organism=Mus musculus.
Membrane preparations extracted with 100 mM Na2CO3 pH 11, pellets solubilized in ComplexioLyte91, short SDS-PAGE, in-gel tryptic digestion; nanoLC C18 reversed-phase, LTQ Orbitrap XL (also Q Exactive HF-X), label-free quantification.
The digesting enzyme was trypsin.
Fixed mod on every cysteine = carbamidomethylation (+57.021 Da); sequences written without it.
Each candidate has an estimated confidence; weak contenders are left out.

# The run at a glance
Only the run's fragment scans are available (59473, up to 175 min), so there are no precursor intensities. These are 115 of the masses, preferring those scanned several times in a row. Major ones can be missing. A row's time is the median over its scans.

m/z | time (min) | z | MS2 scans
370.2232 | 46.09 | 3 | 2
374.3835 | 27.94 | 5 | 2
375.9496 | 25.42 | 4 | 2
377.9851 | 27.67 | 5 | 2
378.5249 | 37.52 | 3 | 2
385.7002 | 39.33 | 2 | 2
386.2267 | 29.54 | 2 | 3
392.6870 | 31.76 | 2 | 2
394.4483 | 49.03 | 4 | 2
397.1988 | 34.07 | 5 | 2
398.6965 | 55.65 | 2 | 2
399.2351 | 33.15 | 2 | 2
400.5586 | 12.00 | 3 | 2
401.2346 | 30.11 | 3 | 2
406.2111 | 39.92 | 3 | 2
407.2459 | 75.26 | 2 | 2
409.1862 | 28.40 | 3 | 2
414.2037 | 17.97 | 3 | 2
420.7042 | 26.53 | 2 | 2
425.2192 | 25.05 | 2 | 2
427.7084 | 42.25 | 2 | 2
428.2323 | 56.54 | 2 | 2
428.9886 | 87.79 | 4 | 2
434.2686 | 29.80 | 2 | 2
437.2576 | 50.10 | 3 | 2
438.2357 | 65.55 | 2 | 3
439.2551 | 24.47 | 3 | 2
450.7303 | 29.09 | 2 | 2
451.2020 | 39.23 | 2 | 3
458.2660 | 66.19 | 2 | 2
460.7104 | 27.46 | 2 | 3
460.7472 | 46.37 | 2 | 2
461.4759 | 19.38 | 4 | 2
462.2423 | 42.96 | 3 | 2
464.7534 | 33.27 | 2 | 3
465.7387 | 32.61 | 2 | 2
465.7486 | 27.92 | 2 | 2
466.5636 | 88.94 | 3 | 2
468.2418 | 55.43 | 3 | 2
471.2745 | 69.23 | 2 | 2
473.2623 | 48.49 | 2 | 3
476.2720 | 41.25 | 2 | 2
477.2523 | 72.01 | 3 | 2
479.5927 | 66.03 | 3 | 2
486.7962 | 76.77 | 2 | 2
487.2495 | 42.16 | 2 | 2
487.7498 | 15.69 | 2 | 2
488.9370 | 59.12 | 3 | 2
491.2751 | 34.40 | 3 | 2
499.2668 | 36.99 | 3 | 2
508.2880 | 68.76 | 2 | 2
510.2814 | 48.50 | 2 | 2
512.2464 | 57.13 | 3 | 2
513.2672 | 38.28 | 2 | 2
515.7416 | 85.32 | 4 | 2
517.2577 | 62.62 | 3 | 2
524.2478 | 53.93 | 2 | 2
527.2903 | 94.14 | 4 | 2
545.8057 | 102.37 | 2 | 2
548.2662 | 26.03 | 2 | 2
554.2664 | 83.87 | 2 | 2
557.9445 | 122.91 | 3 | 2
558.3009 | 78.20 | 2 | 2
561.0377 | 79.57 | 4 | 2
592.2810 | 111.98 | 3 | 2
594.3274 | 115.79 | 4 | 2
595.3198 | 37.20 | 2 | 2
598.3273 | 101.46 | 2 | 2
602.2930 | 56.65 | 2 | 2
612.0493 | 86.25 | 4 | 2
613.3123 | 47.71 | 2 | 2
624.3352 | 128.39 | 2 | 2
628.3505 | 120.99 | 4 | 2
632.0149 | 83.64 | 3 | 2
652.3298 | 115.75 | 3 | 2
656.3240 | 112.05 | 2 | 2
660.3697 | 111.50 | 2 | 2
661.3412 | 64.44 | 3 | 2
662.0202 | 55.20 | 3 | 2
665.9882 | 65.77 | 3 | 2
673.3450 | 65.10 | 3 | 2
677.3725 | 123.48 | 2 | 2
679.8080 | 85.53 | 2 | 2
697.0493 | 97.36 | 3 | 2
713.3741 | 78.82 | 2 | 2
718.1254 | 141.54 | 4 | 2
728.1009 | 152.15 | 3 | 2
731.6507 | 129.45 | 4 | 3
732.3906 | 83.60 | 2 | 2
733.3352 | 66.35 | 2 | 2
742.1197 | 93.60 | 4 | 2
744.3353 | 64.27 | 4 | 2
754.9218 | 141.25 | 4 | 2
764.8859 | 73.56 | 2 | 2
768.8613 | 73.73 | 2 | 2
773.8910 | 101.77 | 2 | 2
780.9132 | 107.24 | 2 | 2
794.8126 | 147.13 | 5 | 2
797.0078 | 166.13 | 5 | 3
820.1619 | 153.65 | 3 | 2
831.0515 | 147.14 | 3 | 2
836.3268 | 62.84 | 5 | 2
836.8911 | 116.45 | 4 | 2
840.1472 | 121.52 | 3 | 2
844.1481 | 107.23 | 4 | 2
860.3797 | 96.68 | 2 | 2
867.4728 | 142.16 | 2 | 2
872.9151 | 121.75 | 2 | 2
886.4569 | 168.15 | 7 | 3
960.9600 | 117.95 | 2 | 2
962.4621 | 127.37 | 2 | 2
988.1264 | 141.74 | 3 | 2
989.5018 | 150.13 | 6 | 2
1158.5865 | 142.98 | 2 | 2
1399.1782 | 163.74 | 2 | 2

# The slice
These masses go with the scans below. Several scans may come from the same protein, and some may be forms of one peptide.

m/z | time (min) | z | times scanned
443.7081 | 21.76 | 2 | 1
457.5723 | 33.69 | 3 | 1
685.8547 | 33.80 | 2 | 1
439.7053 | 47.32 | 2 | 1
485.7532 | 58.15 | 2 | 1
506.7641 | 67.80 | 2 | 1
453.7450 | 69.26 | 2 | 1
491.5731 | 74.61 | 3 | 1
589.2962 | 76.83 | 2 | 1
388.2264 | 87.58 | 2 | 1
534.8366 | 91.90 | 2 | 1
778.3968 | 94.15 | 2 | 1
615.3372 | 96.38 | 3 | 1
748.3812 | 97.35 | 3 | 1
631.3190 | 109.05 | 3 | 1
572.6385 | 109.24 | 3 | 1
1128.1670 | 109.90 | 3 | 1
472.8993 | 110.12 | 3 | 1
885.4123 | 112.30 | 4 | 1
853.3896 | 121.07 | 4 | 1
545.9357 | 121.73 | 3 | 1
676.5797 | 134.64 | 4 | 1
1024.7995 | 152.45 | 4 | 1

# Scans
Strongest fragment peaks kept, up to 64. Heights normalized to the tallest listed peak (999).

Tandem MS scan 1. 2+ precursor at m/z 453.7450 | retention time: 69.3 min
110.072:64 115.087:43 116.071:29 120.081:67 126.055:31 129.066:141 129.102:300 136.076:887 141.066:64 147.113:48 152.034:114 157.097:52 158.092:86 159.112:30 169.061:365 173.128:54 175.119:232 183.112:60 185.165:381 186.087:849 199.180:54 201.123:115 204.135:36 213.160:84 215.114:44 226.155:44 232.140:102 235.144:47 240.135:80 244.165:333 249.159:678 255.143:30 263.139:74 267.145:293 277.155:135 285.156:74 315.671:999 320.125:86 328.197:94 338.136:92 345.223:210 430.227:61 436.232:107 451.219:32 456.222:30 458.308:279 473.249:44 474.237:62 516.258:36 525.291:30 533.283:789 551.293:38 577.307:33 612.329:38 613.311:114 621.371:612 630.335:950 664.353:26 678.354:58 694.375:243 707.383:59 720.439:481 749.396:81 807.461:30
Interpretation: YIPPFNR
Posterior probability: 85%
Fragment assignments:
110.072 64 ?
115.087 43 ?
116.071 29 ?
120.081 67 F immonium
126.055 31 ?
129.066 141 ?
129.102 300 ?
136.076 887 Y immonium
141.066 64 ?
147.113 48 ?
152.034 114 ?
157.097 52 ?
158.092 86 y1-NH3
159.112 30 ?
169.061 365 ?
173.128 54 ?
175.119 232 y1
183.112 60 ?
185.165 381 ?
186.087 849 ?
199.180 54 ?
201.123 115 ?
204.135 36 ?
213.160 84 ?
215.114 44 ?
226.155 44 ?
232.140 102 ?
235.144 47 ?
240.135 80 ?
244.165 333 ?
249.159 678 a2
255.143 30 ?
263.139 74 ?
267.145 293 y4++
277.155 135 b2
285.156 74 ?
315.671 999 y5++
320.125 86 ?
328.197 94 ?
338.136 92 ?
345.223 210 ?
430.227 61 ?
436.232 107 y3
451.219 32 ?
456.222 30 int(PPFN)
458.308 279 ?
473.249 44 ?
474.237 62 ?
516.258 36 y4-NH3
525.291 30 ?
533.283 789 y4
551.293 38 ?
577.307 33 ?
612.329 38 ?
613.311 114 y5-NH3
621.371 612 ?
630.335 950 y5
664.353 26 ?
678.354 58 ?
694.375 243 ?
707.383 59 ?
720.439 481 ?
749.396 81 ?
807.461 30 ?
Another precursor seems to contribute: GQVYILGR, 2+, precursor 453.26. Ions: 186.087 is b2, 232.140 is y2, 285.156 is b3, 345.223 is y3, 458.308 is y4, 621.371 is y5, 720.439 is y6

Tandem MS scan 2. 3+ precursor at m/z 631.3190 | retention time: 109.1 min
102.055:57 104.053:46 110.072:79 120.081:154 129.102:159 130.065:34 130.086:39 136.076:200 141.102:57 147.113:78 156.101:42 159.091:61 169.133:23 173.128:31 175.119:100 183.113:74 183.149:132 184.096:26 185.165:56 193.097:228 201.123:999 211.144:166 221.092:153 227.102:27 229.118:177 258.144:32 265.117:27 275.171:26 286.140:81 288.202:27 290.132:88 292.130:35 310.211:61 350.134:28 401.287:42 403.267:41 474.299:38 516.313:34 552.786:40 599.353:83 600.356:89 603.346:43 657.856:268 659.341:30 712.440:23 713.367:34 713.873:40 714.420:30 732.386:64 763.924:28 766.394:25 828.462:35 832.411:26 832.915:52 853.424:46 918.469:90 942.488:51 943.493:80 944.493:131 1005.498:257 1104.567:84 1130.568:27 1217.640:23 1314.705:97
Interpretation: DLGYEPLVSWEEAKQK
Posterior probability: 99%
Fragment assignments:
102.055 57 E immonium
104.053 46 ?
110.072 79 ?
120.081 154 ?
129.102 159 y1-H2O
130.065 34 ?
130.086 39 y1-NH3
136.076 200 Y immonium
141.102 57 ?
147.113 78 y1
156.101 42 ?
159.091 61 W immonium
169.133 23 ?
173.128 31 ?
175.119 100 ?
183.113 74 ?
183.149 132 int(PL-CO)
184.096 26 ?
185.165 56 ?
193.097 228 int(GY-CO)
201.123 999 a2
211.144 166 int(PL)
221.092 153 int(GY)
227.102 27 int(EP)
229.118 177 b2
258.144 32 a3
265.117 27 ?
275.171 26 y2
286.140 81 b3
288.202 27 ?
290.132 88 ?
292.130 35 ?
310.211 61 int(PLV)
350.134 28 int(GYE)
401.287 42 ?
403.267 41 y3
474.299 38 y4
516.313 34 ?
552.786 40 y9++
599.353 83 ?
600.356 89 ?
603.346 43 y5
657.856 268 y11++
659.341 30 ?
712.440 23 ?
713.367 34 y12-H2O++
713.873 40 y12-H2O++ iso1
714.420 30 ?
732.386 64 y6
763.924 28 ?
766.394 25 ?
828.462 35 ?
832.411 26 y14++
832.915 52 ?
853.424 46 ?
918.469 90 y7
942.488 51 ?
943.493 80 ?
944.493 131 ?
1005.498 257 y8
1104.567 84 y9
1130.568 27 ?
1217.640 23 y10
1314.705 97 y11

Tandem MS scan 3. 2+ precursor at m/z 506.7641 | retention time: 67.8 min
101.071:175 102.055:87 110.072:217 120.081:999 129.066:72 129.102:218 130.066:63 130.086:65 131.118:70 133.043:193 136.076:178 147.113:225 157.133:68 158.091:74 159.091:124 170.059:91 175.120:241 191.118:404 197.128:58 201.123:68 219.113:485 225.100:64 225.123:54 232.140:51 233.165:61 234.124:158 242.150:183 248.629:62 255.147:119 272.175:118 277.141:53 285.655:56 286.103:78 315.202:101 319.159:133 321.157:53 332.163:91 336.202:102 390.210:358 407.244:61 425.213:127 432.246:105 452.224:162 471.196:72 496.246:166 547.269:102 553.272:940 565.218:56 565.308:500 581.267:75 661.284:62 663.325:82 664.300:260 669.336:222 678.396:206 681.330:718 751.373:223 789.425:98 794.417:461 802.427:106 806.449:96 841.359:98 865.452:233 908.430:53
Interpretation: FAIQYGTGR
Posterior probability: 99%
Fragment assignments:
101.071 175 Q immonium
102.055 87 ?
110.072 217 ?
120.081 999 F immonium
129.066 72 ?
129.102 218 ?
130.066 63 ?
130.086 65 ?
131.118 70 ?
133.043 193 ?
136.076 178 Y immonium
147.113 225 ?
157.133 68 ?
158.091 74 y1-NH3
159.091 124 ?
170.059 91 ?
175.120 241 y1
191.118 404 a2
197.128 58 ?
201.123 68 ?
219.113 485 b2
225.100 64 ?
225.123 54 ?
232.140 51 y2
233.165 61 ?
234.124 158 ?
242.150 183 int(IQ)
248.629 62 ?
255.147 119 ?
272.175 118 ?
277.141 53 y5++
285.655 56 ?
286.103 78 ?
315.202 101 ?
319.159 133 ?
321.157 53 ?
332.163 91 y6-H2O++
336.202 102 ?
390.210 358 y4
407.244 61 ?
425.213 127 ?
432.246 105 ?
452.224 162 ?
471.196 72 ?
496.246 166 ?
547.269 102 ?
553.272 940 y5
565.218 56 ?
565.308 500 ?
581.267 75 ?
661.284 62 ?
663.325 82 ?
664.300 260 y6-NH3
669.336 222 ?
678.396 206 ?
681.330 718 y6
751.373 223 ?
789.425 98 ?
794.417 461 y7
802.427 106 ?
806.449 96 ?
841.359 98 ?
865.452 233 y8
908.430 53 ?
Another precursor seems to contribute: HSSLAGCQIINYR, 3+, precursor 506.92. Ions: 225.100 is b2, 425.213 is b4, 452.224 is y3, 565.308 is y4, 678.396 is y5, 806.449 is y6, 841.359 is b8

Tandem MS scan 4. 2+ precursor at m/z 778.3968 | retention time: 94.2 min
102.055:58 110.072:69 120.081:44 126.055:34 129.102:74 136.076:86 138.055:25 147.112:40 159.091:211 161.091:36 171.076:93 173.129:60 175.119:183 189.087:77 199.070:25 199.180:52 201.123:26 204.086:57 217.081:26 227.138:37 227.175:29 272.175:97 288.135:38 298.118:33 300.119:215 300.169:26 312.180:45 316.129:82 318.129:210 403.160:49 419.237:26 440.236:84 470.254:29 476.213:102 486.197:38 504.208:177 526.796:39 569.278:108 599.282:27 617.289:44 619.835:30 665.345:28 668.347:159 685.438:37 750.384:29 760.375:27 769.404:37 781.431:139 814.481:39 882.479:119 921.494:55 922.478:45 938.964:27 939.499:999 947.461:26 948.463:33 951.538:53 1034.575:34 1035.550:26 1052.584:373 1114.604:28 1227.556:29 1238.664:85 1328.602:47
Interpretation: TSEWIGTIVEQHR
Posterior probability: 50%
Next best: TSEWIGTLVEQHR (50%)
Mass alone cannot separate the I and L versions.
Fragment assignments, assuming the first:
102.055 58 E immonium
110.072 69 H immonium
120.081 44 ?
126.055 34 ?
129.102 74 ?
136.076 86 ?
138.055 25 ?
147.112 40 ?
159.091 211 W immonium
161.091 36 a2
171.076 93 b2-H2O
173.129 60 ?
175.119 183 y1
189.087 77 b2
199.070 25 int(SE-H2O)
199.180 52 ?
201.123 26 ?
204.086 57 ?
217.081 26 int(SE)
227.138 37 ?
227.175 29 ?
272.175 97 int(WI-CO)
288.135 38 int(EW-CO)
298.118 33 int(EW-H2O)
300.119 215 b3-H2O
300.169 26 int(WI)
312.180 45 y2
316.129 82 int(EW)
318.129 210 b3
403.160 49 int(SEW)
419.237 26 ?
440.236 84 y3
470.254 29 y8++
476.213 102 a4
486.197 38 b4-H2O
504.208 177 b4
526.796 39 y9++
569.278 108 y4
599.282 27 b5-H2O
617.289 44 b5
619.835 30 y10++
665.345 28 ?
668.347 159 y5
685.438 37 ?
750.384 29 ?
760.375 27 ?
769.404 37 ?
781.431 139 y6
814.481 39 ?
882.479 119 y7
921.494 55 y8-H2O
922.478 45 y8-NH3
938.964 27 ?
939.499 999 y8
947.461 26 ?
948.463 33 ?
951.538 53 ?
1034.575 34 y9-H2O
1035.550 26 y9-NH3
1052.584 373 y9
1114.604 28 ?
1227.556 29 ?
1238.664 85 y10
1328.602 47 ?

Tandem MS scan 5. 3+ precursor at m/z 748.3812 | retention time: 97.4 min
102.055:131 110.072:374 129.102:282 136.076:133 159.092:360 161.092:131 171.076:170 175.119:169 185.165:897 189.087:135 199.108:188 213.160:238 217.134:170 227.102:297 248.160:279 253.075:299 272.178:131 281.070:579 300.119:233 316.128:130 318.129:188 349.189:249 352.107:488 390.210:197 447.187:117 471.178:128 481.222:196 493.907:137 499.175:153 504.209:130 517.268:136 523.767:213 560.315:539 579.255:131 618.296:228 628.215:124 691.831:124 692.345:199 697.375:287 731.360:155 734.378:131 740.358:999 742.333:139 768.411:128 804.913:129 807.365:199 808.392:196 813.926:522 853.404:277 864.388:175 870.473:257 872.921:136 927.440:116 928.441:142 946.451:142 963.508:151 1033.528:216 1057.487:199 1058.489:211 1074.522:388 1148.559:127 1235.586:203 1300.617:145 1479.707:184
Interpretation: TSEWIGTLVEQHRETLDTK
Posterior probability: 90%
Fragment assignments:
102.055 131 E immonium
110.072 374 H immonium
129.102 282 y1-H2O
136.076 133 ?
159.092 360 W immonium
161.092 131 a2
171.076 170 b2-H2O
175.119 169 ?
185.165 897 ?
189.087 135 b2
199.108 188 ?
213.160 238 ?
217.134 170 ?
227.102 297 ?
248.160 279 y2
253.075 299 ?
272.178 131 ?
281.070 579 ?
300.119 233 b3-H2O
316.128 130 ?
318.129 188 b3
349.189 249 ?
352.107 488 ?
390.210 197 ?
447.187 117 ?
471.178 128 ?
481.222 196 ?
493.907 137 ?
499.175 153 ?
504.209 130 b4
517.268 136 ?
523.767 213 ?
560.315 539 ?
579.255 131 ?
618.296 228 ?
628.215 124 ?
691.831 124 ?
692.345 199 ?
697.375 287 ?
731.360 155 ?
734.378 131 ?
740.358 999 ?
742.333 139 ?
768.411 128 ?
804.913 129 y14-H2O++
807.365 199 ?
808.392 196 ?
813.926 522 y14++
853.404 277 ?
864.388 175 ?
870.473 257 y15++
872.921 136 ?
927.440 116 ?
928.441 142 ?
946.451 142 ?
963.508 151 y16++
1033.528 216 ?
1057.487 199 ?
1058.489 211 ?
1074.522 388 ?
1148.559 127 ?
1235.586 203 ?
1300.617 145 ?
1479.707 184 ?

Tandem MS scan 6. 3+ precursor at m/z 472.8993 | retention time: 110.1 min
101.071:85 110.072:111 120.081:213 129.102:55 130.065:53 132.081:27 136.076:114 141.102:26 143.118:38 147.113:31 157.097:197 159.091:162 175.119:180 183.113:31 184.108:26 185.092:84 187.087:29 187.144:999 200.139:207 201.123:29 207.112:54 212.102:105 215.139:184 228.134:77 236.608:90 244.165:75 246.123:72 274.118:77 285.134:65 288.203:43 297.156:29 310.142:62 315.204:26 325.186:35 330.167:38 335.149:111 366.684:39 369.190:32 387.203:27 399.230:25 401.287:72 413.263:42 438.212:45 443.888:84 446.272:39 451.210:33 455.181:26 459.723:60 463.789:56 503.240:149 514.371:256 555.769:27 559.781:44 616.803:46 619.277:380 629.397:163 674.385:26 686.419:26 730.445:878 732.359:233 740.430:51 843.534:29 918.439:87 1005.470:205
Interpretation: SPNISWLFHCR
Posterior probability: 99%
Fragment assignments:
101.071 85 ?
110.072 111 H immonium
120.081 213 F immonium
129.102 55 ?
130.065 53 ?
132.081 27 ?
136.076 114 ?
141.102 26 ?
143.118 38 ?
147.113 31 ?
157.097 197 a2
159.091 162 W immonium
175.119 180 y1
183.113 31 ?
184.108 26 ?
185.092 84 b2
187.087 29 ?
187.144 999 ?
200.139 207 ?
201.123 29 ?
207.112 54 ?
212.102 105 ?
215.139 184 ?
228.134 77 ?
236.608 90 y3++
244.165 75 ?
246.123 72 ?
274.118 77 ?
285.134 65 ?
288.203 43 ?
297.156 29 ?
310.142 62 y4++
315.204 26 ?
325.186 35 int(PNI)
330.167 38 ?
335.149 111 y2
366.684 39 y5++
369.190 32 int(ISW-H2O)
387.203 27 int(ISW)
399.230 25 ?
401.287 72 ?
413.263 42 ?
438.212 45 ?
443.888 84 y10+++
446.272 39 ?
451.210 33 y6-NH3++
455.181 26 y3-NH3
459.723 60 y6++
463.789 56 ?
503.240 149 y7++
514.371 256 ?
555.769 27 ?
559.781 44 y8++
616.803 46 y9++
619.277 380 y4
629.397 163 ?
674.385 26 ?
686.419 26 ?
730.445 878 ?
732.359 233 y5
740.430 51 ?
843.534 29 ?
918.439 87 y6
1005.470 205 y7
Another precursor seems to contribute: TLTDLLLR, 2+, precursor 472.79. Ions: 215.139 is b2, 288.203 is y2, 401.287 is y3, 514.371 is y4, 629.397 is y5, 730.445 is y6, 843.534 is y7

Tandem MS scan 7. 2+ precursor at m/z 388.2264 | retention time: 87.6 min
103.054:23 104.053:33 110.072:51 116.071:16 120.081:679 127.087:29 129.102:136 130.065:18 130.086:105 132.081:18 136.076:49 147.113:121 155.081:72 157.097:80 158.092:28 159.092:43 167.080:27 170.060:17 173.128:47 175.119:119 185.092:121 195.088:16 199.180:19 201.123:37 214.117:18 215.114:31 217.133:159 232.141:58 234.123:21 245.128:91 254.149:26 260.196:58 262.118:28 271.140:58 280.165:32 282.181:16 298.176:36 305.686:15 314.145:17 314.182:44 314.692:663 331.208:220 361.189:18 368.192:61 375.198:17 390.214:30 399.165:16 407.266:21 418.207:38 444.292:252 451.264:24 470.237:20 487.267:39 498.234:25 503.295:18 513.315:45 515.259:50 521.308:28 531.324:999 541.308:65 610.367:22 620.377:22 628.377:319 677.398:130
Interpretation: MLSLVGR
Posterior probability: 80%
Fragment assignments:
103.054 23 ?
104.053 33 M immonium
110.072 51 ?
116.071 16 ?
120.081 679 ?
127.087 29 ?
129.102 136 ?
130.065 18 ?
130.086 105 ?
132.081 18 ?
136.076 49 ?
147.113 121 ?
155.081 72 ?
157.097 80 ?
158.092 28 y1-NH3
159.092 43 ?
167.080 27 ?
170.060 17 ?
173.128 47 ?
175.119 119 y1
185.092 121 ?
195.088 16 ?
199.180 19 ?
201.123 37 ?
214.117 18 ?
215.114 31 y2-NH3
217.133 159 a2
232.141 58 y2
234.123 21 ?
245.128 91 b2
254.149 26 ?
260.196 58 ?
262.118 28 ?
271.140 58 ?
280.165 32 ?
282.181 16 ?
298.176 36 ?
305.686 15 ?
314.145 17 ?
314.182 44 y3-NH3
314.692 663 ?
331.208 220 y3
361.189 18 ?
368.192 61 ?
375.198 17 ?
390.214 30 ?
399.165 16 ?
407.266 21 ?
418.207 38 ?
444.292 252 y4
451.264 24 ?
470.237 20 ?
487.267 39 ?
498.234 25 ?
503.295 18 ?
513.315 45 y5-H2O
515.259 50 ?
521.308 28 ?
531.324 999 y5
541.308 65 ?
610.367 22 ?
620.377 22 ?
628.377 319 ?
677.398 130 ?

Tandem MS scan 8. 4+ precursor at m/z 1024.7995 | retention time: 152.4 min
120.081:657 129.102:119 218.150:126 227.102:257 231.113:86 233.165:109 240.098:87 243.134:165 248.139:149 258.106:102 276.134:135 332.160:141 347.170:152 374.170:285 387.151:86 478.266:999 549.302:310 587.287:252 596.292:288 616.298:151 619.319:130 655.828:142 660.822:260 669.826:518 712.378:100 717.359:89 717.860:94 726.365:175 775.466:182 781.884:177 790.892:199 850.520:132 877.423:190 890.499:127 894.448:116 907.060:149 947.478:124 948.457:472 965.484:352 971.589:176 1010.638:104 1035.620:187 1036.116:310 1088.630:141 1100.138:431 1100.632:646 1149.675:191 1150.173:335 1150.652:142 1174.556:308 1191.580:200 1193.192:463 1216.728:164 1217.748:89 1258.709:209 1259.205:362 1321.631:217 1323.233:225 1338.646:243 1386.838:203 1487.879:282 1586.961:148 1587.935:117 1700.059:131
Interpretation: QFAPIHAEAPEFIEMSVEQEILVTGIKVVDLLAPYAK
Posterior probability: 99%
Fragment assignments:
120.081 657 F immonium
129.102 119 y1-H2O
218.150 126 y2
227.102 257 int(PE)
231.113 86 ?
233.165 109 ?
240.098 87 int(EQ-H2O)
243.134 165 int(IE)
248.139 149 a2
258.106 102 int(EQ)
276.134 135 b2
332.160 141 int(APY)
347.170 152 b3
374.170 285 int(PEF)
387.151 86 int(EQE)
478.266 999 y4
549.302 310 y5
587.287 252 b11-H2O++
596.292 288 b11++
616.298 151 int(PEFIE)
619.319 130 int(PIHAEA)
655.828 142 ?
660.822 260 b12-H2O++
669.826 518 b12++
712.378 100 ?
717.359 89 b13-H2O++
717.860 94 b13-NH3++
726.365 175 b13++
775.466 182 y7
781.884 177 b14-H2O++
790.892 199 b14++
850.520 132 y16++
877.423 190 b8-NH3
890.499 127 y8
894.448 116 b8
907.060 149 y17++
947.478 124 b9-H2O
948.457 472 b9-NH3
965.484 352 b9
971.589 176 y18++
1010.638 104 ?
1035.620 187 y19++
1036.116 310 y19++ iso1
1088.630 141 y10
1100.138 431 y20++
1100.632 646 y20++ iso1
1149.675 191 y21++
1150.173 335 y21++ iso1
1150.652 142 ?
1174.556 308 b11-NH3
1191.580 200 b11
1193.192 463 y22++
1216.728 164 y11
1217.748 89 ?
1258.709 209 y23++
1259.205 362 y23++ iso1
1321.631 217 b12-NH3
1323.233 225 y24++
1338.646 243 b12
1386.838 203 y13
1487.879 282 y14
1586.961 148 y15
1587.935 117 ?
1700.059 131 y16

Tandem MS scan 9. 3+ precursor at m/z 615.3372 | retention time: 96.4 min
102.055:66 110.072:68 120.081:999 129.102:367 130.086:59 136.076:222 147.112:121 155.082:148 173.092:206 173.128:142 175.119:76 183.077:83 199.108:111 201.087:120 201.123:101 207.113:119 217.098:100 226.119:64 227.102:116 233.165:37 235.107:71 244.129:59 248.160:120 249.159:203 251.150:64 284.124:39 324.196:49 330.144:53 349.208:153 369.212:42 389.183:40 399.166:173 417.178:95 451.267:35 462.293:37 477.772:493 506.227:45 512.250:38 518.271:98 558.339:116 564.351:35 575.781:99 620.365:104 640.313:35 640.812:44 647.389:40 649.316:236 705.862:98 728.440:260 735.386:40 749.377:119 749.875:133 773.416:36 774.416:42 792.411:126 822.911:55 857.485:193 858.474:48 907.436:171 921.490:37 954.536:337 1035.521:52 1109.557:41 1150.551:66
Interpretation: HLVTLTASTFTFSYKK
Posterior probability: 70%
Fragment assignments:
102.055 66 ?
110.072 68 H immonium
120.081 999 F immonium
129.102 367 y1-H2O
130.086 59 y1-NH3
136.076 222 Y immonium
147.112 121 y1
155.082 148 ?
173.092 206 ?
173.128 142 ?
175.119 76 ?
183.077 83 ?
199.108 111 ?
201.087 120 ?
201.123 101 ?
207.113 119 ?
217.098 100 ?
226.119 64 ?
227.102 116 ?
233.165 37 ?
235.107 71 ?
244.129 59 ?
248.160 120 ?
249.159 203 ?
251.150 64 b2
284.124 39 ?
324.196 49 b6-H2O++
330.144 53 ?
349.208 153 ?
369.212 42 ?
389.183 40 ?
399.166 173 ?
417.178 95 ?
451.267 35 b4
462.293 37 ?
477.772 493 ?
506.227 45 ?
512.250 38 ?
518.271 98 ?
558.339 116 ?
564.351 35 b5
575.781 99 ?
620.365 104 ?
640.313 35 ?
640.812 44 ?
647.389 40 b6-H2O
649.316 236 ?
705.862 98 ?
728.440 260 ?
735.386 40 ?
749.377 119 ?
749.875 133 ?
773.416 36 y6
774.416 42 ?
792.411 126 ?
822.911 55 ?
857.485 193 ?
858.474 48 ?
907.436 171 ?
921.490 37 ?
954.536 337 ?
1035.521 52 ?
1109.557 41 ?
1150.551 66 ?
Another precursor seems to contribute: LYPEGLAQLAR, 2+, precursor 615.85. Ions: 175.119 is y1, 558.339 is y5, 728.440 is y7, 857.485 is y8, 954.536 is y9

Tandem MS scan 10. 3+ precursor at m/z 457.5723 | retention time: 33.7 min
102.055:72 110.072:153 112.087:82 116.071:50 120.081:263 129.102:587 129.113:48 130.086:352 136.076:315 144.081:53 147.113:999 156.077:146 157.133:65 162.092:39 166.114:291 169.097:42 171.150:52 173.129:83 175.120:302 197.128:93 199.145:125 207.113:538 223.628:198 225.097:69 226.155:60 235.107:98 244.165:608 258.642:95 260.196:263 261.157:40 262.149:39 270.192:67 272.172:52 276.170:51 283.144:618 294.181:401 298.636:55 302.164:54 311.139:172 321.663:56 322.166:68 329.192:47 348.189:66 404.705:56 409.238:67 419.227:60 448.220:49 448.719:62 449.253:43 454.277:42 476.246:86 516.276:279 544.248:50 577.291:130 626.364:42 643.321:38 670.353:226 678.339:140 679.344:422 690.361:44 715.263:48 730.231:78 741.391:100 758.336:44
Interpretation: RIPSTDANPASGGK
Posterior probability: 99%
Fragment assignments:
102.055 72 ?
110.072 153 ?
112.087 82 R-NH3 immonium
116.071 50 ?
120.081 263 ?
129.102 587 y1-H2O
129.113 48 a1
130.086 352 y1-NH3
136.076 315 ?
144.081 53 ?
147.113 999 y1
156.077 146 ?
157.133 65 ?
162.092 39 ?
166.114 291 ?
169.097 42 ?
171.150 52 ?
173.129 83 ?
175.120 302 b3-H2O++
197.128 93 ?
199.145 125 ?
207.113 538 ?
223.628 198 ?
225.097 69 ?
226.155 60 ?
235.107 98 ?
244.165 608 ?
258.642 95 y6++
260.196 263 ?
261.157 40 y3
262.149 39 ?
270.192 67 b2
272.172 52 ?
276.170 51 ?
283.144 618 ?
294.181 401 ?
298.636 55 ?
302.164 54 ?
311.139 172 ?
321.663 56 ?
322.166 68 ?
329.192 47 ?
348.189 66 y4
404.705 56 ?
409.238 67 ?
419.227 60 y5
448.220 49 ?
448.719 62 ?
449.253 43 ?
454.277 42 b4
476.246 86 ?
516.276 279 y6
544.248 50 ?
577.291 130 ?
626.364 42 ?
643.321 38 ?
670.353 226 b6
678.339 140 ?
679.344 422 ?
690.361 44 ?
715.263 48 ?
730.231 78 ?
741.391 100 b7
758.336 44 ?

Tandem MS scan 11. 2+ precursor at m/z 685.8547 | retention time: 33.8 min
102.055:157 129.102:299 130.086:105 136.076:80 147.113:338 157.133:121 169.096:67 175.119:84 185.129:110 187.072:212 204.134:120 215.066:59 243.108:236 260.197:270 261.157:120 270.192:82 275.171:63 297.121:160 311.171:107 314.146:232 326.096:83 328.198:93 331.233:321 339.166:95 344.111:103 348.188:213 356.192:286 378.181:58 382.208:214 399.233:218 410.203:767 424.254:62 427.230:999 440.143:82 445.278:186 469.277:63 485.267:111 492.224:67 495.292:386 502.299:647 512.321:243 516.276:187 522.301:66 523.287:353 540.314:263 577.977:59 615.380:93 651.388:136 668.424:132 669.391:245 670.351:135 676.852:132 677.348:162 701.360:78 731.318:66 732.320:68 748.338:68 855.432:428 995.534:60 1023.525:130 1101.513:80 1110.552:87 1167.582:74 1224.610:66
The same neutral mass as scan 10, in a different charge state and at about the same time. Recurring here: that scan's b2, b6, y1, y3, y4 and y6.
Interpretation: RIPSTDANPASGGK
Posterior probability: 99%
Fragment assignments:
102.055 157 ?
129.102 299 y1-H2O
130.086 105 y1-NH3
136.076 80 ?
147.113 338 y1
157.133 121 ?
169.096 67 ?
175.119 84 ?
185.129 110 ?
187.072 212 ?
204.134 120 y2
215.066 59 ?
243.108 236 ?
260.197 270 ?
261.157 120 y3
270.192 82 b2
275.171 63 ?
297.121 160 ?
311.171 107 ?
314.146 232 ?
326.096 83 ?
328.198 93 ?
331.233 321 ?
339.166 95 ?
344.111 103 ?
348.188 213 y4
356.192 286 ?
378.181 58 ?
382.208 214 ?
399.233 218 ?
410.203 767 ?
424.254 62 ?
427.230 999 ?
440.143 82 ?
445.278 186 ?
469.277 63 ?
485.267 111 ?
492.224 67 ?
495.292 386 ?
502.299 647 ?
512.321 243 ?
516.276 187 y6
522.301 66 ?
523.287 353 ?
540.314 263 ?
577.977 59 ?
615.380 93 ?
651.388 136 ?
668.424 132 ?
669.391 245 ?
670.351 135 b6
676.852 132 precursor-H2O++
677.348 162 precursor-NH3++
701.360 78 y8
731.318 66 ?
732.320 68 ?
748.338 68 ?
855.432 428 b8
995.534 60 a10
1023.525 130 b10
1101.513 80 y12
1110.552 87 b11
1167.582 74 b12
1224.610 66 b13

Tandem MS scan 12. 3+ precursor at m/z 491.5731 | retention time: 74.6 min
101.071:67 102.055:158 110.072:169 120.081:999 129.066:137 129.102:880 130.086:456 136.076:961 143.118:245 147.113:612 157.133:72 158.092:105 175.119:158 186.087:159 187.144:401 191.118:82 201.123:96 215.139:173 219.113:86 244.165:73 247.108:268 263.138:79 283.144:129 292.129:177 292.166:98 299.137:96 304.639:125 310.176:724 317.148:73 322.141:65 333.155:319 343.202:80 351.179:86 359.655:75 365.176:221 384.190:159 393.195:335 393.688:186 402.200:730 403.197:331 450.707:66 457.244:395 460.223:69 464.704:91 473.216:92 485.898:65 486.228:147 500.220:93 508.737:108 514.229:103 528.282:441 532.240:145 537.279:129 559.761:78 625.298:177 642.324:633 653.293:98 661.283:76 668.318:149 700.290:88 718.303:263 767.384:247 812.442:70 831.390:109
Interpretation: no reliable match

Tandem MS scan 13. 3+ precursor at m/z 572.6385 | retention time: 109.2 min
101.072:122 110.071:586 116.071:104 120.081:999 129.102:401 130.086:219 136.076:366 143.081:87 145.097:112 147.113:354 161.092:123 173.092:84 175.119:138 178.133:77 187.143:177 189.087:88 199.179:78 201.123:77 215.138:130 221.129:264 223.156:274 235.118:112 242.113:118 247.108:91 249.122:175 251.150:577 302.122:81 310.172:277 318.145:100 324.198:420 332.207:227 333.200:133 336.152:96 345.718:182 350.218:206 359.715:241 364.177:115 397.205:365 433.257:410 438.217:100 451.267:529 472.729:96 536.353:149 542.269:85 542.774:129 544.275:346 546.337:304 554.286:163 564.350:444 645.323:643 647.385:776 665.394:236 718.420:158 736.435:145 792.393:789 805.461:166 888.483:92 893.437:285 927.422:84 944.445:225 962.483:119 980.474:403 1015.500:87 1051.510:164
Interpretation: HLVTLTASTFTFSYK
Posterior probability: 99%
Fragment assignments:
101.072 122 ?
110.071 586 H immonium
116.071 104 ?
120.081 999 F immonium
129.102 401 y1-H2O
130.086 219 y1-NH3
136.076 366 Y immonium
143.081 87 ?
145.097 112 int(TA-CO)
147.113 354 y1
161.092 123 int(ST-CO)
173.092 84 int(TA)
175.119 138 ?
178.133 77 ?
187.143 177 int(TL-CO)
189.087 88 int(ST)
199.179 78 ?
201.123 77 int(VT)
215.138 130 int(TL)
221.129 264 int(TF-CO)
223.156 274 a2
235.118 112 ?
242.113 118 ?
247.108 91 ?
249.122 175 int(TF)
251.150 577 b2
302.122 81 ?
310.172 277 y2
318.145 100 int(STF-H2O)
324.198 420 b6-H2O++
332.207 227 b3-H2O
333.200 133 b6++
336.152 96 int(STF)
345.718 182 ?
350.218 206 b3
359.715 241 b7-H2O++
364.177 115 ?
397.205 365 y3
433.257 410 b4-H2O
438.217 100 y7-H2O++
451.267 529 b4
472.729 96 ?
536.353 149 a5
542.269 85 ?
542.774 129 ?
544.275 346 y4
546.337 304 b5-H2O
554.286 163 ?
564.350 444 b5
645.323 643 y5
647.385 776 b6-H2O
665.394 236 b6
718.420 158 b7-H2O
736.435 145 b7
792.393 789 y6
805.461 166 b8-H2O
888.483 92 ?
893.437 285 y7
927.422 84 ?
944.445 225 ?
962.483 119 ?
980.474 403 y8
1015.500 87 ?
1051.510 164 y9

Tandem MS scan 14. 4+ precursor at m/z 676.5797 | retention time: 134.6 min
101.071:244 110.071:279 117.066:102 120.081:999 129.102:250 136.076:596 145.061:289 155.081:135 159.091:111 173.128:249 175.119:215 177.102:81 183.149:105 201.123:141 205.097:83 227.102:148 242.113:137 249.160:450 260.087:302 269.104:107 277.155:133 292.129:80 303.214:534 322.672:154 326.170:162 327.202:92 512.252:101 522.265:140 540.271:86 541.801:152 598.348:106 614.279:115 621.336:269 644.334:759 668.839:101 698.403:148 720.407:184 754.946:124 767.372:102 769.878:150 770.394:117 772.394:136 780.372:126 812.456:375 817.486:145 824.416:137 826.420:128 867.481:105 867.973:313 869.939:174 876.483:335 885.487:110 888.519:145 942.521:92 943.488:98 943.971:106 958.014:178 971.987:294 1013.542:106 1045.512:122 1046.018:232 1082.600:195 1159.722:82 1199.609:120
Interpretation: SGDPGSLFGFSLAMHWQLQPEDKR
Posterior probability: 99%
Fragment assignments:
101.071 244 Q immonium
110.071 279 H immonium
117.066 102 a2
120.081 999 F immonium
129.102 250 ?
136.076 596 ?
145.061 289 b2
155.081 135 int(PG)
159.091 111 W immonium
173.128 249 int(SL-CO)
175.119 215 y1
177.102 81 int(FG-CO)
183.149 105 ?
201.123 141 int(SL)
205.097 83 int(FG)
227.102 148 int(PE)
242.113 137 int(PGS)
249.160 450 ?
260.087 302 b3
269.104 107 int(MH)
277.155 133 ?
292.129 80 int(GFS)
303.214 534 y2
322.672 154 y5++
326.170 162 ?
327.202 92 ?
512.252 101 ?
522.265 140 ?
540.271 86 ?
541.801 152 ?
598.348 106 ?
614.279 115 b7
621.336 269 ?
644.334 759 y5
668.839 101 y10++
698.403 148 ?
720.407 184 ?
754.946 124 ?
767.372 102 ?
769.878 150 y12++
770.394 117 ?
772.394 136 y6
780.372 126 ?
812.456 375 ?
817.486 145 ?
824.416 137 ?
826.420 128 y13++
867.481 105 ?
867.973 313 ?
869.939 174 y14++
876.483 335 ?
885.487 110 y7
888.519 145 ?
942.521 92 ?
943.488 98 ?
943.971 106 ?
958.014 178 ?
971.987 294 y16++
1013.542 106 y8
1045.512 122 y17++
1046.018 232 y17++ iso1
1082.600 195 ?
1159.722 82 ?
1199.609 120 y9

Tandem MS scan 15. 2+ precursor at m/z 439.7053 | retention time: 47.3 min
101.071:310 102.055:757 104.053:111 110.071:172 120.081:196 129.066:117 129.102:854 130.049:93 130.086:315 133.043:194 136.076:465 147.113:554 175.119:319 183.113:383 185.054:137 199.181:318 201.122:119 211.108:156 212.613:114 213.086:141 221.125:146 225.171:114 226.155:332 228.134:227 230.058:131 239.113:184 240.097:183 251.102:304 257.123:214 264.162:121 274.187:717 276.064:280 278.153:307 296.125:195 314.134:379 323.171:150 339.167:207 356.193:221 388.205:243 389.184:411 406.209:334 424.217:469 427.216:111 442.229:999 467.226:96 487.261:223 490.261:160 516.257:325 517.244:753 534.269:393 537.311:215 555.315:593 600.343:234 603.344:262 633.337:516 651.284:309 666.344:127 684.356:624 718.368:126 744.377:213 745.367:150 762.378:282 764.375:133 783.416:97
Interpretation: CDLTDVR
Posterior probability: 90%
Fragment assignments:
101.071 310 ?
102.055 757 ?
104.053 111 ?
110.071 172 ?
120.081 196 ?
129.066 117 ?
129.102 854 ?
130.049 93 ?
130.086 315 ?
133.043 194 a1
136.076 465 ?
147.113 554 ?
175.119 319 y1
183.113 383 ?
185.054 137 ?
199.181 318 ?
201.122 119 ?
211.108 156 ?
212.613 114 ?
213.086 141 ?
221.125 146 ?
225.171 114 ?
226.155 332 ?
228.134 227 ?
230.058 131 ?
239.113 184 ?
240.097 183 ?
251.102 304 ?
257.123 214 ?
264.162 121 ?
274.187 717 y2
276.064 280 b2
278.153 307 ?
296.125 195 ?
314.134 379 ?
323.171 150 ?
339.167 207 ?
356.193 221 ?
388.205 243 ?
389.184 411 ?
406.209 334 ?
424.217 469 ?
427.216 111 ?
442.229 999 ?
467.226 96 ?
487.261 223 ?
490.261 160 y4
516.257 325 ?
517.244 753 ?
534.269 393 ?
537.311 215 ?
555.315 593 ?
600.343 234 ?
603.344 262 y5
633.337 516 ?
651.284 309 ?
666.344 127 ?
684.356 624 ?
718.368 126 y6
744.377 213 ?
745.367 150 ?
762.378 282 ?
764.375 133 ?
783.416 97 ?
Another precursor seems to contribute: KPDTIEVQQMK, 3+, precursor 439.57. Ions: 147.113 is y1, 226.155 is b2, 278.153 is y2, 406.209 is y3, 442.229 is b4, 534.269 is y4, 555.315 is b5, 633.337 is y5, 684.356 is b6, 762.378 is y6

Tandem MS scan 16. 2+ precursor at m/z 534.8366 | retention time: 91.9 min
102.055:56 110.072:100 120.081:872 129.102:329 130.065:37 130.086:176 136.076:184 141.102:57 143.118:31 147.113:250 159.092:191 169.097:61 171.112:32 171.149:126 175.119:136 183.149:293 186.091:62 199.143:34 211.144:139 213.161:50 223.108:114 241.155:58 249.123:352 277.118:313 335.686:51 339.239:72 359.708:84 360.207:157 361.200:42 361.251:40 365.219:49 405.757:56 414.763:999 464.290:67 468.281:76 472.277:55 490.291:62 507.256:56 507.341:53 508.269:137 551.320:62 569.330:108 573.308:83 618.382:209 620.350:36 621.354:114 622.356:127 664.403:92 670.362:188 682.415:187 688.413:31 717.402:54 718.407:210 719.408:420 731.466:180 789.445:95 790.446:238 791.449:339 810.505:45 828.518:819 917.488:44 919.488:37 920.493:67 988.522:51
Interpretation: [Formyl]-LVPLKETIK
Posterior probability: 85%
Fragment assignments:
102.055 56 E immonium
110.072 100 ?
120.081 872 ?
129.102 329 y1-H2O
130.065 37 ?
130.086 176 y1-NH3
136.076 184 ?
141.102 57 ?
143.118 31 ?
147.113 250 y1
159.092 191 ?
169.097 61 ?
171.112 32 ?
171.149 126 ?
175.119 136 ?
183.149 293 ?
186.091 62 ?
199.143 34 ?
211.144 139 ?
213.161 50 a2
223.108 114 ?
241.155 58 b2
249.123 352 ?
277.118 313 ?
335.686 51 ?
339.239 72 int(PLK)
359.708 84 ?
360.207 157 ?
361.200 42 ?
361.251 40 ?
365.219 49 ?
405.757 56 y7-H2O++
414.763 999 y7++
464.290 67 ?
468.281 76 int(PLKE)
472.277 55 y4-H2O
490.291 62 y4
507.256 56 ?
507.341 53 ?
508.269 137 ?
551.320 62 ?
569.330 108 int(PLKET)
573.308 83 ?
618.382 209 y5
620.350 36 ?
621.354 114 ?
622.356 127 ?
664.403 92 ?
670.362 188 ?
682.415 187 int(PLKETI)
688.413 31 ?
717.402 54 ?
718.407 210 ?
719.408 420 ?
731.466 180 y6
789.445 95 ?
790.446 238 ?
791.449 339 ?
810.505 45 y7-H2O
828.518 819 y7
917.488 44 ?
919.488 37 ?
920.493 67 ?
988.522 51 ?

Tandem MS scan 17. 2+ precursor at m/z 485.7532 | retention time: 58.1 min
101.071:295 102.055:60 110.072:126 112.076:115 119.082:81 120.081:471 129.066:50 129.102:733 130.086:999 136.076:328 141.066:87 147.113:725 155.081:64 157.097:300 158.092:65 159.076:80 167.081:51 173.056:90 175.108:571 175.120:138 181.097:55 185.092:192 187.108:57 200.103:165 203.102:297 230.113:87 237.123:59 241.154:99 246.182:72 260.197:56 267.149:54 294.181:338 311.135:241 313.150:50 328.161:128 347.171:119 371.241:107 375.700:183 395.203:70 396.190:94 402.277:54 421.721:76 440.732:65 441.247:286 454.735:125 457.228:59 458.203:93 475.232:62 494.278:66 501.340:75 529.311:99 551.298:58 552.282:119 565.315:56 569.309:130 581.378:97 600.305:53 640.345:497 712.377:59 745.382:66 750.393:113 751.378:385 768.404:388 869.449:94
Interpretation: TTQAQFFK
Posterior probability: 99%
Fragment assignments:
101.071 295 Q immonium
102.055 60 ?
110.072 126 ?
112.076 115 ?
119.082 81 ?
120.081 471 F immonium
129.066 50 ?
129.102 733 y1-H2O
130.086 999 y1-NH3
136.076 328 ?
141.066 87 ?
147.113 725 y1
155.081 64 ?
157.097 300 ?
158.092 65 ?
159.076 80 ?
167.081 51 ?
173.056 90 ?
175.108 571 a2
175.120 138 ?
181.097 55 ?
185.092 192 b2-H2O
187.108 57 ?
200.103 165 int(QA)
203.102 297 b2
230.113 87 int(TQ)
237.123 59 ?
241.154 99 ?
246.182 72 ?
260.197 56 ?
267.149 54 ?
294.181 338 y2
311.135 241 ?
313.150 50 b3-H2O
328.161 128 int(QAQ)
347.171 119 int(AQF)
371.241 107 ?
375.700 183 ?
395.203 70 ?
396.190 94 ?
402.277 54 ?
421.721 76 ?
440.732 65 ?
441.247 286 y3
454.735 125 ?
457.228 59 ?
458.203 93 ?
475.232 62 int(QAQF)
494.278 66 ?
501.340 75 ?
529.311 99 ?
551.298 58 y4-H2O
552.282 119 y4-NH3
565.315 56 ?
569.309 130 y4
581.378 97 ?
600.305 53 ?
640.345 497 y5
712.377 59 ?
745.382 66 ?
750.393 113 ?
751.378 385 y6-NH3
768.404 388 y6
869.449 94 y7

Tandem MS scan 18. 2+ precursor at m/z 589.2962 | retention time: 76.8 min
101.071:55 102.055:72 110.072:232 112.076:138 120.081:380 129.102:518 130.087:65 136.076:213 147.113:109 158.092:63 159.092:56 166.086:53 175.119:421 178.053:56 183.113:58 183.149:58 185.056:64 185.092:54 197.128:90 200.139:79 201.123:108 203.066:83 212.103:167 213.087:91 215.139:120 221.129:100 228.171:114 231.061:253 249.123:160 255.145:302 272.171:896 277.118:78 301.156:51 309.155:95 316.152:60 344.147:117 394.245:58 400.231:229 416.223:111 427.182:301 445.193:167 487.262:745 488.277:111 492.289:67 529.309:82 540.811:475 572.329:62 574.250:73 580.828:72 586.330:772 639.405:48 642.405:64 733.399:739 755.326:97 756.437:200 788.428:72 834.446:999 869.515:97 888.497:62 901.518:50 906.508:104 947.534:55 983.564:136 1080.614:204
Interpretation: DDITFVSGAPR
Posterior probability: 99%
Fragment assignments:
101.071 55 ?
102.055 72 ?
110.072 232 ?
112.076 138 ?
120.081 380 F immonium
129.102 518 ?
130.087 65 ?
136.076 213 ?
147.113 109 ?
158.092 63 y1-NH3
159.092 56 ?
166.086 53 ?
175.119 421 y1
178.053 56 ?
183.113 58 ?
183.149 58 ?
185.056 64 ?
185.092 54 ?
197.128 90 int(IT-H2O)
200.139 79 ?
201.123 108 ?
203.066 83 a2
212.103 167 ?
213.087 91 ?
215.139 120 int(IT)
221.129 100 int(TF-CO)
228.171 114 ?
231.061 253 b2
249.123 160 int(TF)
255.145 302 y2-NH3
272.171 896 y2
277.118 78 ?
301.156 51 ?
309.155 95 ?
316.152 60 a3
344.147 117 b3
394.245 58 ?
400.231 229 y4
416.223 111 ?
427.182 301 b4-H2O
445.193 167 b4
487.262 745 y5
488.277 111 ?
492.289 67 ?
529.309 82 ?
540.811 475 ?
572.329 62 ?
574.250 73 b5-H2O
580.828 72 ?
586.330 772 y6
639.405 48 ?
642.405 64 ?
733.399 739 y7
755.326 97 ?
756.437 200 ?
788.428 72 ?
834.446 999 y8
869.515 97 ?
888.497 62 ?
901.518 50 ?
906.508 104 ?
947.534 55 y9
983.564 136 ?
1080.614 204 ?

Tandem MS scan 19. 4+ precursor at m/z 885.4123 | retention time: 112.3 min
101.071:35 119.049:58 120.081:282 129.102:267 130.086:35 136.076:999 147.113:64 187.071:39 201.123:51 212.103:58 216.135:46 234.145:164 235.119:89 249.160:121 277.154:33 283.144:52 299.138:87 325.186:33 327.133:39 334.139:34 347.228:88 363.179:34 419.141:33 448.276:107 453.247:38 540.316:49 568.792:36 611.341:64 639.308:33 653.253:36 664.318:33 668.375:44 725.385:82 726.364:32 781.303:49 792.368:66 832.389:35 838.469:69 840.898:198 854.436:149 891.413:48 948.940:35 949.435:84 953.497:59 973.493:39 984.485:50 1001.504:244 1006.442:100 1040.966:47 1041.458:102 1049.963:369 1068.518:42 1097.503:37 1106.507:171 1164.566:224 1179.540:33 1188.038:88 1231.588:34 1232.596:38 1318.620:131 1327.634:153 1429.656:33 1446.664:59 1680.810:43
Interpretation: KSPNIQGEFYYISDDTPHQSYDDLNYTLSK
Posterior probability: 99%
Fragment assignments:
101.071 35 Q immonium
119.049 58 ?
120.081 282 F immonium
129.102 267 y1-H2O
130.086 35 y1-NH3
136.076 999 Y immonium
147.113 64 y1
187.071 39 int(GE)
201.123 51 int(IS)
212.103 58 int(PN)
216.135 46 b2
234.145 164 y2
235.119 89 int(PH)
249.160 121 int(YI-CO)
277.154 33 int(YI)
283.144 52 ?
299.138 87 int(YY-CO)
325.186 33 int(PNI)
327.133 39 int(YY)
334.139 34 int(GEF)
347.228 88 y3
363.179 34 int(PHQ)
419.141 33 int(SDDT)
448.276 107 y4
453.247 38 int(PNIQ)
540.316 49 b5
568.792 36 ?
611.341 64 y5
639.308 33 int(PNIQGE)
653.253 36 ?
664.318 33 b11++
668.375 44 b6
725.385 82 b7
726.364 32 ?
781.303 49 ?
792.368 66 y13++
832.389 35 y14-NH3++
838.469 69 y7
840.898 198 y14++
854.436 149 b8
891.413 48 y15++
948.940 35 y16++
949.435 84 ?
953.497 59 y8
973.493 39 ?
984.485 50 b9-NH3
1001.504 244 b9
1006.442 100 y17++
1040.966 47 y18-H2O++
1041.458 102 y18-NH3++
1049.963 369 y18++
1068.518 42 y9
1097.503 37 y19-H2O++
1106.507 171 y19++
1164.566 224 b10
1179.540 33 y20-NH3++
1188.038 88 y20++
1231.588 34 y10
1232.596 38 y10 iso1
1318.620 131 y11
1327.634 153 b11
1429.656 33 y12-NH3
1446.664 59 y12
1680.810 43 y14

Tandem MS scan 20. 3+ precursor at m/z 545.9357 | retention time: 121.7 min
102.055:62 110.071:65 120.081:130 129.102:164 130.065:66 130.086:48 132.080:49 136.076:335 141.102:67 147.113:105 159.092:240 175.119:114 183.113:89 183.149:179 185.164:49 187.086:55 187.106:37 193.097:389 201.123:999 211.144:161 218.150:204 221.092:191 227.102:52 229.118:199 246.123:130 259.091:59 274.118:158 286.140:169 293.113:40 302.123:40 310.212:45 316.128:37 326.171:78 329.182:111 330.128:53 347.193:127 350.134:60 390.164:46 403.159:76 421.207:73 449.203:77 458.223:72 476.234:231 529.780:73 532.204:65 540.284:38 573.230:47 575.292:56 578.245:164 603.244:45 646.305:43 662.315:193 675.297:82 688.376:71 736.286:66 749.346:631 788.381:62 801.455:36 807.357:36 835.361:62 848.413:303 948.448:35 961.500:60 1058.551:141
Against scan 2, the neutral mass is about 256.15 Da lighter. The peaks in common include that scan's b2, b3 and y1. Moved by the same mass: that scan's y4 to 218.150 (y2 here), y5 to 347.193 (y3 here), y6 to 476.234 (y4 here), y7 to 662.315 (y5 here), y8 to 749.346 (y6 here).
Interpretation: DLGYEPLVSWEEAK
Posterior probability: 99%
Fragment assignments:
102.055 62 E immonium
110.071 65 ?
120.081 130 ?
129.102 164 y1-H2O
130.065 66 ?
130.086 48 y1-NH3
132.080 49 ?
136.076 335 Y immonium
141.102 67 ?
147.113 105 y1
159.092 240 W immonium
175.119 114 ?
183.113 89 ?
183.149 179 int(PL-CO)
185.164 49 ?
187.086 55 ?
187.106 37 int(VS)
193.097 389 int(GY-CO)
201.123 999 a2
211.144 161 int(PL)
218.150 204 y2
221.092 191 int(GY)
227.102 52 int(EP)
229.118 199 b2
246.123 130 int(SW-CO)
259.091 59 int(EE)
274.118 158 int(SW)
286.140 169 b3
293.113 40 int(YE)
302.123 40 ?
310.212 45 int(PLV)
316.128 37 int(WE)
326.171 78 ?
329.182 111 y3-H2O
330.128 53 int(EEA)
347.193 127 y3
350.134 60 int(GYE)
390.164 46 int(YEP)
403.159 76 int(SWE)
421.207 73 a4
449.203 77 b4
458.223 72 y4-H2O
476.234 231 y4
529.780 73 y9++
532.204 65 int(SWEE)
540.284 38 ?
573.230 47 ?
575.292 56 ?
578.245 164 b5
603.244 45 ?
646.305 43 ?
662.315 193 y5
675.297 82 b6
688.376 71 ?
736.286 66 ?
749.346 631 y6
788.381 62 b7
801.455 36 ?
807.357 36 ?
835.361 62 ?
848.413 303 y7
948.448 35 ?
961.500 60 y8
1058.551 141 y9

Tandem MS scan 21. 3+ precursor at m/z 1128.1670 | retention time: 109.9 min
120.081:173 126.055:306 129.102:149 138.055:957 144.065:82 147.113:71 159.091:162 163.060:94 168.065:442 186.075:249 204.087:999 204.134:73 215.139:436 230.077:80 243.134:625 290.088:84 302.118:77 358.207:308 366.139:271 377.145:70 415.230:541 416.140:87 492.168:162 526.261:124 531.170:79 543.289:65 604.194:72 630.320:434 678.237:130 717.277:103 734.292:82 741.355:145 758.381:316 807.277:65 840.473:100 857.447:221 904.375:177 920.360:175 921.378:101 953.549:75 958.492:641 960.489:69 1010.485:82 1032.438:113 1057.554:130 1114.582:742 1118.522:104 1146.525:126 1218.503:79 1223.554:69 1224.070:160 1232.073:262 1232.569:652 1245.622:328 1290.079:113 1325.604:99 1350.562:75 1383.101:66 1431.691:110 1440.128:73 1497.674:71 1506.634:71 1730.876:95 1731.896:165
Interpretation: IEFDNDADPMSESKEDQWMGVTVQSQGPGGK
Posterior probability: 99%
Fragment assignments:
120.081 173 F immonium
126.055 306 ?
129.102 149 y1-H2O
138.055 957 ?
144.065 82 ?
147.113 71 y1
159.091 162 W immonium
163.060 94 ?
168.065 442 ?
186.075 249 ?
204.087 999 ?
204.134 73 y2
215.139 436 a2
230.077 80 int(DN)
243.134 625 b2
290.088 84 ?
302.118 77 ?
358.207 308 y4
366.139 271 ?
377.145 70 int(FDN)
415.230 541 y5
416.140 87 int(DNDA)
492.168 162 int(FDND)
526.261 124 y6-NH3
531.170 79 ?
543.289 65 y6
604.194 72 ?
630.320 434 y7
678.237 130 ?
717.277 103 b6-NH3
734.292 82 b6
741.355 145 y8-NH3
758.381 316 y8
807.277 65 ?
840.473 100 ?
857.447 221 y9
904.375 177 ?
920.360 175 b8
921.378 101 ?
953.549 75 ?
958.492 641 y10
960.489 69 ?
1010.485 82 ?
1032.438 113 ?
1057.554 130 y11
1114.582 742 y12
1118.522 104 ?
1146.525 126 ?
1218.503 79 ?
1223.554 69 y23-NH3++
1224.070 160 ?
1232.073 262 y23++
1232.569 652 y23++ iso1
1245.622 328 y13
1290.079 113 ?
1325.604 99 ?
1350.562 75 ?
1383.101 66 ?
1431.691 110 y14
1440.128 73 ?
1497.674 71 ?
1506.634 71 ?
1730.876 95 ?
1731.896 165 ?

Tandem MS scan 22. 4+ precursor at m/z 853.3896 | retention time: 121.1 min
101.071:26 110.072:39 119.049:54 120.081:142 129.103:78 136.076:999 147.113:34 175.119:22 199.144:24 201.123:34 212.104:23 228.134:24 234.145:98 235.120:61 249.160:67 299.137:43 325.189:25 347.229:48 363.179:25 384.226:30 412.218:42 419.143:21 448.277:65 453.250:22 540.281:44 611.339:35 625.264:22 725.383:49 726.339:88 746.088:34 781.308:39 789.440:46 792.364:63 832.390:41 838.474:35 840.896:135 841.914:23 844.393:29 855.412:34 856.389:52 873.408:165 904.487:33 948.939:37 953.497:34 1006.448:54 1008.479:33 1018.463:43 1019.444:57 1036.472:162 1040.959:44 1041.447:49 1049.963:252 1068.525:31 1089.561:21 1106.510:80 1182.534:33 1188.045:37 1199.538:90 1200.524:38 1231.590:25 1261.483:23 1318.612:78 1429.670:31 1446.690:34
Compared with scan 19, this peptide measures about 128.09 Da lighter. Shared peaks include scan 19's y12, y13++, y14++, y16++, y17++, y18++, y19++ and y20++. Shifted by that mass: that scan's b5 to 412.218 (b4 here), b6 to 540.281 (b5 here), b8 to 726.339 (b7 here), b9 to 873.408 (b8 here), b10 to 1036.472 (b9 here).
Interpretation: SPNIQGEFYYISDDTPHQSYDDLNYTLSK
Posterior probability: 99%
Fragment assignments:
101.071 26 Q immonium
110.072 39 H immonium
119.049 54 ?
120.081 142 F immonium
129.103 78 y1-H2O
136.076 999 Y immonium
147.113 34 y1
175.119 22 ?
199.144 24 ?
201.123 34 int(IS)
212.104 23 int(PN)
228.134 24 int(NI)
234.145 98 y2
235.120 61 int(PH)
249.160 67 ?
299.137 43 b3
325.189 25 int(PNI)
347.229 48 y3
363.179 25 int(PHQ)
384.226 30 a4
412.218 42 b4
419.143 21 int(SDDT)
448.277 65 y4
453.250 22 ?
540.281 44 b5
611.339 35 y5
625.264 22 ?
725.383 49 y6
726.339 88 b7
746.088 34 ?
781.308 39 ?
789.440 46 ?
792.364 63 y13++
832.390 41 y14-NH3++
838.474 35 y7
840.896 135 y14++
841.914 23 ?
844.393 29 ?
855.412 34 b8-H2O
856.389 52 b8-NH3
873.408 165 b8
904.487 33 ?
948.939 37 y16++
953.497 34 y8
1006.448 54 y17++
1008.479 33 a9
1018.463 43 b9-H2O
1019.444 57 b9-NH3
1036.472 162 b9
1040.959 44 y18-H2O++
1041.447 49 y18-NH3++
1049.963 252 y18++
1068.525 31 y9
1089.561 21 ?
1106.510 80 y19++
1182.534 33 ?
1188.045 37 y20++
1199.538 90 b10
1200.524 38 ?
1231.590 25 y10
1261.483 23 ?
1318.612 78 y11
1429.670 31 y12-NH3
1446.690 34 y12

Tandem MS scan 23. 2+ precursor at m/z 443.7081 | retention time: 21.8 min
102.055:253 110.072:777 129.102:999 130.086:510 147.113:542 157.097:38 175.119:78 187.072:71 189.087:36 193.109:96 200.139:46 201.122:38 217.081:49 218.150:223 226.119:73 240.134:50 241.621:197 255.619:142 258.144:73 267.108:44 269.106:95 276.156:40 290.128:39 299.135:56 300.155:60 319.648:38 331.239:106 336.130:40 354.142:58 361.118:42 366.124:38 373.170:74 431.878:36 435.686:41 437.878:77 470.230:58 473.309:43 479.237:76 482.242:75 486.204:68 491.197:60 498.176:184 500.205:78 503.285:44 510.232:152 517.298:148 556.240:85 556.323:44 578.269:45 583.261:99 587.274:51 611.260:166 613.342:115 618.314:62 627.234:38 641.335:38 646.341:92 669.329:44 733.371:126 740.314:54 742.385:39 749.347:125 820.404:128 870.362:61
Interpretation: HMDNLEK
Posterior probability: 99%
Fragment assignments:
102.055 253 E immonium
110.072 777 H immonium
129.102 999 y1-H2O
130.086 510 y1-NH3
147.113 542 y1
157.097 38 ?
175.119 78 ?
187.072 71 ?
189.087 36 ?
193.109 96 ?
200.139 46 ?
201.122 38 ?
217.081 49 ?
218.150 223 ?
226.119 73 ?
240.134 50 ?
241.621 197 ?
255.619 142 ?
258.144 73 y2-H2O
267.108 44 ?
269.106 95 b2
276.156 40 y2
290.128 39 ?
299.135 56 ?
300.155 60 ?
319.648 38 ?
331.239 106 ?
336.130 40 ?
354.142 58 ?
361.118 42 int(MDN)
366.124 38 b3-H2O
373.170 74 ?
431.878 36 ?
435.686 41 ?
437.878 77 ?
470.230 58 ?
473.309 43 ?
479.237 76 ?
482.242 75 ?
486.204 68 ?
491.197 60 ?
498.176 184 b4
500.205 78 ?
503.285 44 y4
510.232 152 ?
517.298 148 ?
556.240 85 ?
556.323 44 ?
578.269 45 ?
583.261 99 a5
587.274 51 ?
611.260 166 b5
613.342 115 ?
618.314 62 y5
627.234 38 ?
641.335 38 ?
646.341 92 ?
669.329 44 ?
733.371 126 ?
740.314 54 b6
742.385 39 ?
749.347 125 y6
820.404 128 ?
870.362 61 ?

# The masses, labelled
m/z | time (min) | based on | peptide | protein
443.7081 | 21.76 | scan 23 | HMDNLEK | Itga6
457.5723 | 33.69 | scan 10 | RIPSTDANPASGGK | Rab22a
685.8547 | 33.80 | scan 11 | RIPSTDANPASGGK | Rab22a
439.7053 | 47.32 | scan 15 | CDLTDVR | Rab22a
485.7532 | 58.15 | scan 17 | TTQAQFFK | Napsa
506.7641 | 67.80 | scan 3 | FAIQYGTGR | Napsa
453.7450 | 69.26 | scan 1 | YIPPFNR | Hsd3b3 (or a close relative)
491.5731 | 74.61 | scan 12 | not assigned | -
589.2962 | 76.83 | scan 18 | DDITFVSGAPR | Itga6
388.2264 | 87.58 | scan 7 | MLSLVGR (uncertain) | Atp5f1b, if the peptide is right
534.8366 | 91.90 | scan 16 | [Formyl]-LVPLKETIK | Atp5f1b
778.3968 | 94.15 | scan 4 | TSEWIGTIVEQHR (I or L uncertain) | Hsd3b3 (or a close relative)
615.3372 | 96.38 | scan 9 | HLVTLTASTFTFSYKK (uncertain) | Hsd3b3, if the peptide is right
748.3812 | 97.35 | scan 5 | TSEWIGTLVEQHRETLDTK | Hsd3b3 (or a close relative)
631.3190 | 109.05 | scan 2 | DLGYEPLVSWEEAKQK | Hsd3b3 (or a close relative)
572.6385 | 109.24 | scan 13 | HLVTLTASTFTFSYK | Hsd3b3
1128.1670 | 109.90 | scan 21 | IEFDNDADPMSESKEDQWMGVTVQSQGPGGK | Itga6
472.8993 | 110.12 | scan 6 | SPNISWLFHCR | Syvn1
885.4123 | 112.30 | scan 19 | KSPNIQGEFYYISDDTPHQSYDDLNYTLSK | Hsd3b3 (or a close relative)
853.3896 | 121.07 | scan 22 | SPNIQGEFYYISDDTPHQSYDDLNYTLSK | Hsd3b3 (or a close relative)
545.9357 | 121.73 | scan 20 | DLGYEPLVSWEEAK | Hsd3b3 (or a close relative)
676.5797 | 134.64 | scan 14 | SGDPGSLFGFSLAMHWQLQPEDKR | Itga6
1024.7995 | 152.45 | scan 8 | QFAPIHAEAPEFIEMSVEQEILVTGIKVVDLLAPYAK | Atp5f1b

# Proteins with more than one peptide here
- Scans 1, 2, 4, 5, 13, 19, 20 and 22: 8 peptides of 3 beta-hydroxysteroid dehydrogenase/Delta 5-->4-isomerase type 3 (Hsd3b3, P26150). These scans cover residues 245-274, 311-332 and 337-371 of its 373 residues. 7 of the peptides could also come from a close relative. Scan 9 may belong here too.
- Scans 3 and 17: 2 peptides of Napsin-A (Napsa, O09043). These scans cover residues 132-140 and 408-415 of its 419 residues.
- Scans 8 and 16: 2 peptides of ATP synthase F(1) complex catalytic subunit beta, mitochondrial (Atp5f1b, P56480). These scans cover residues 162-198 and 481-489 of its 529 residues. Scan 7 may belong here too.
- Scans 10, 11 and 15: 2 peptides of Ras-related protein Rab-22A (Rab22a, P35285). These scans cover residues 120-126 and 165-178 of its 194 residues.
- Scans 14, 18, 21 and 23: 4 peptides of Integrin alpha-6 (Itga6, Q61739). These scans cover residues 37-60, 97-127, 272-282 and 1071-1077 of its 1091 residues.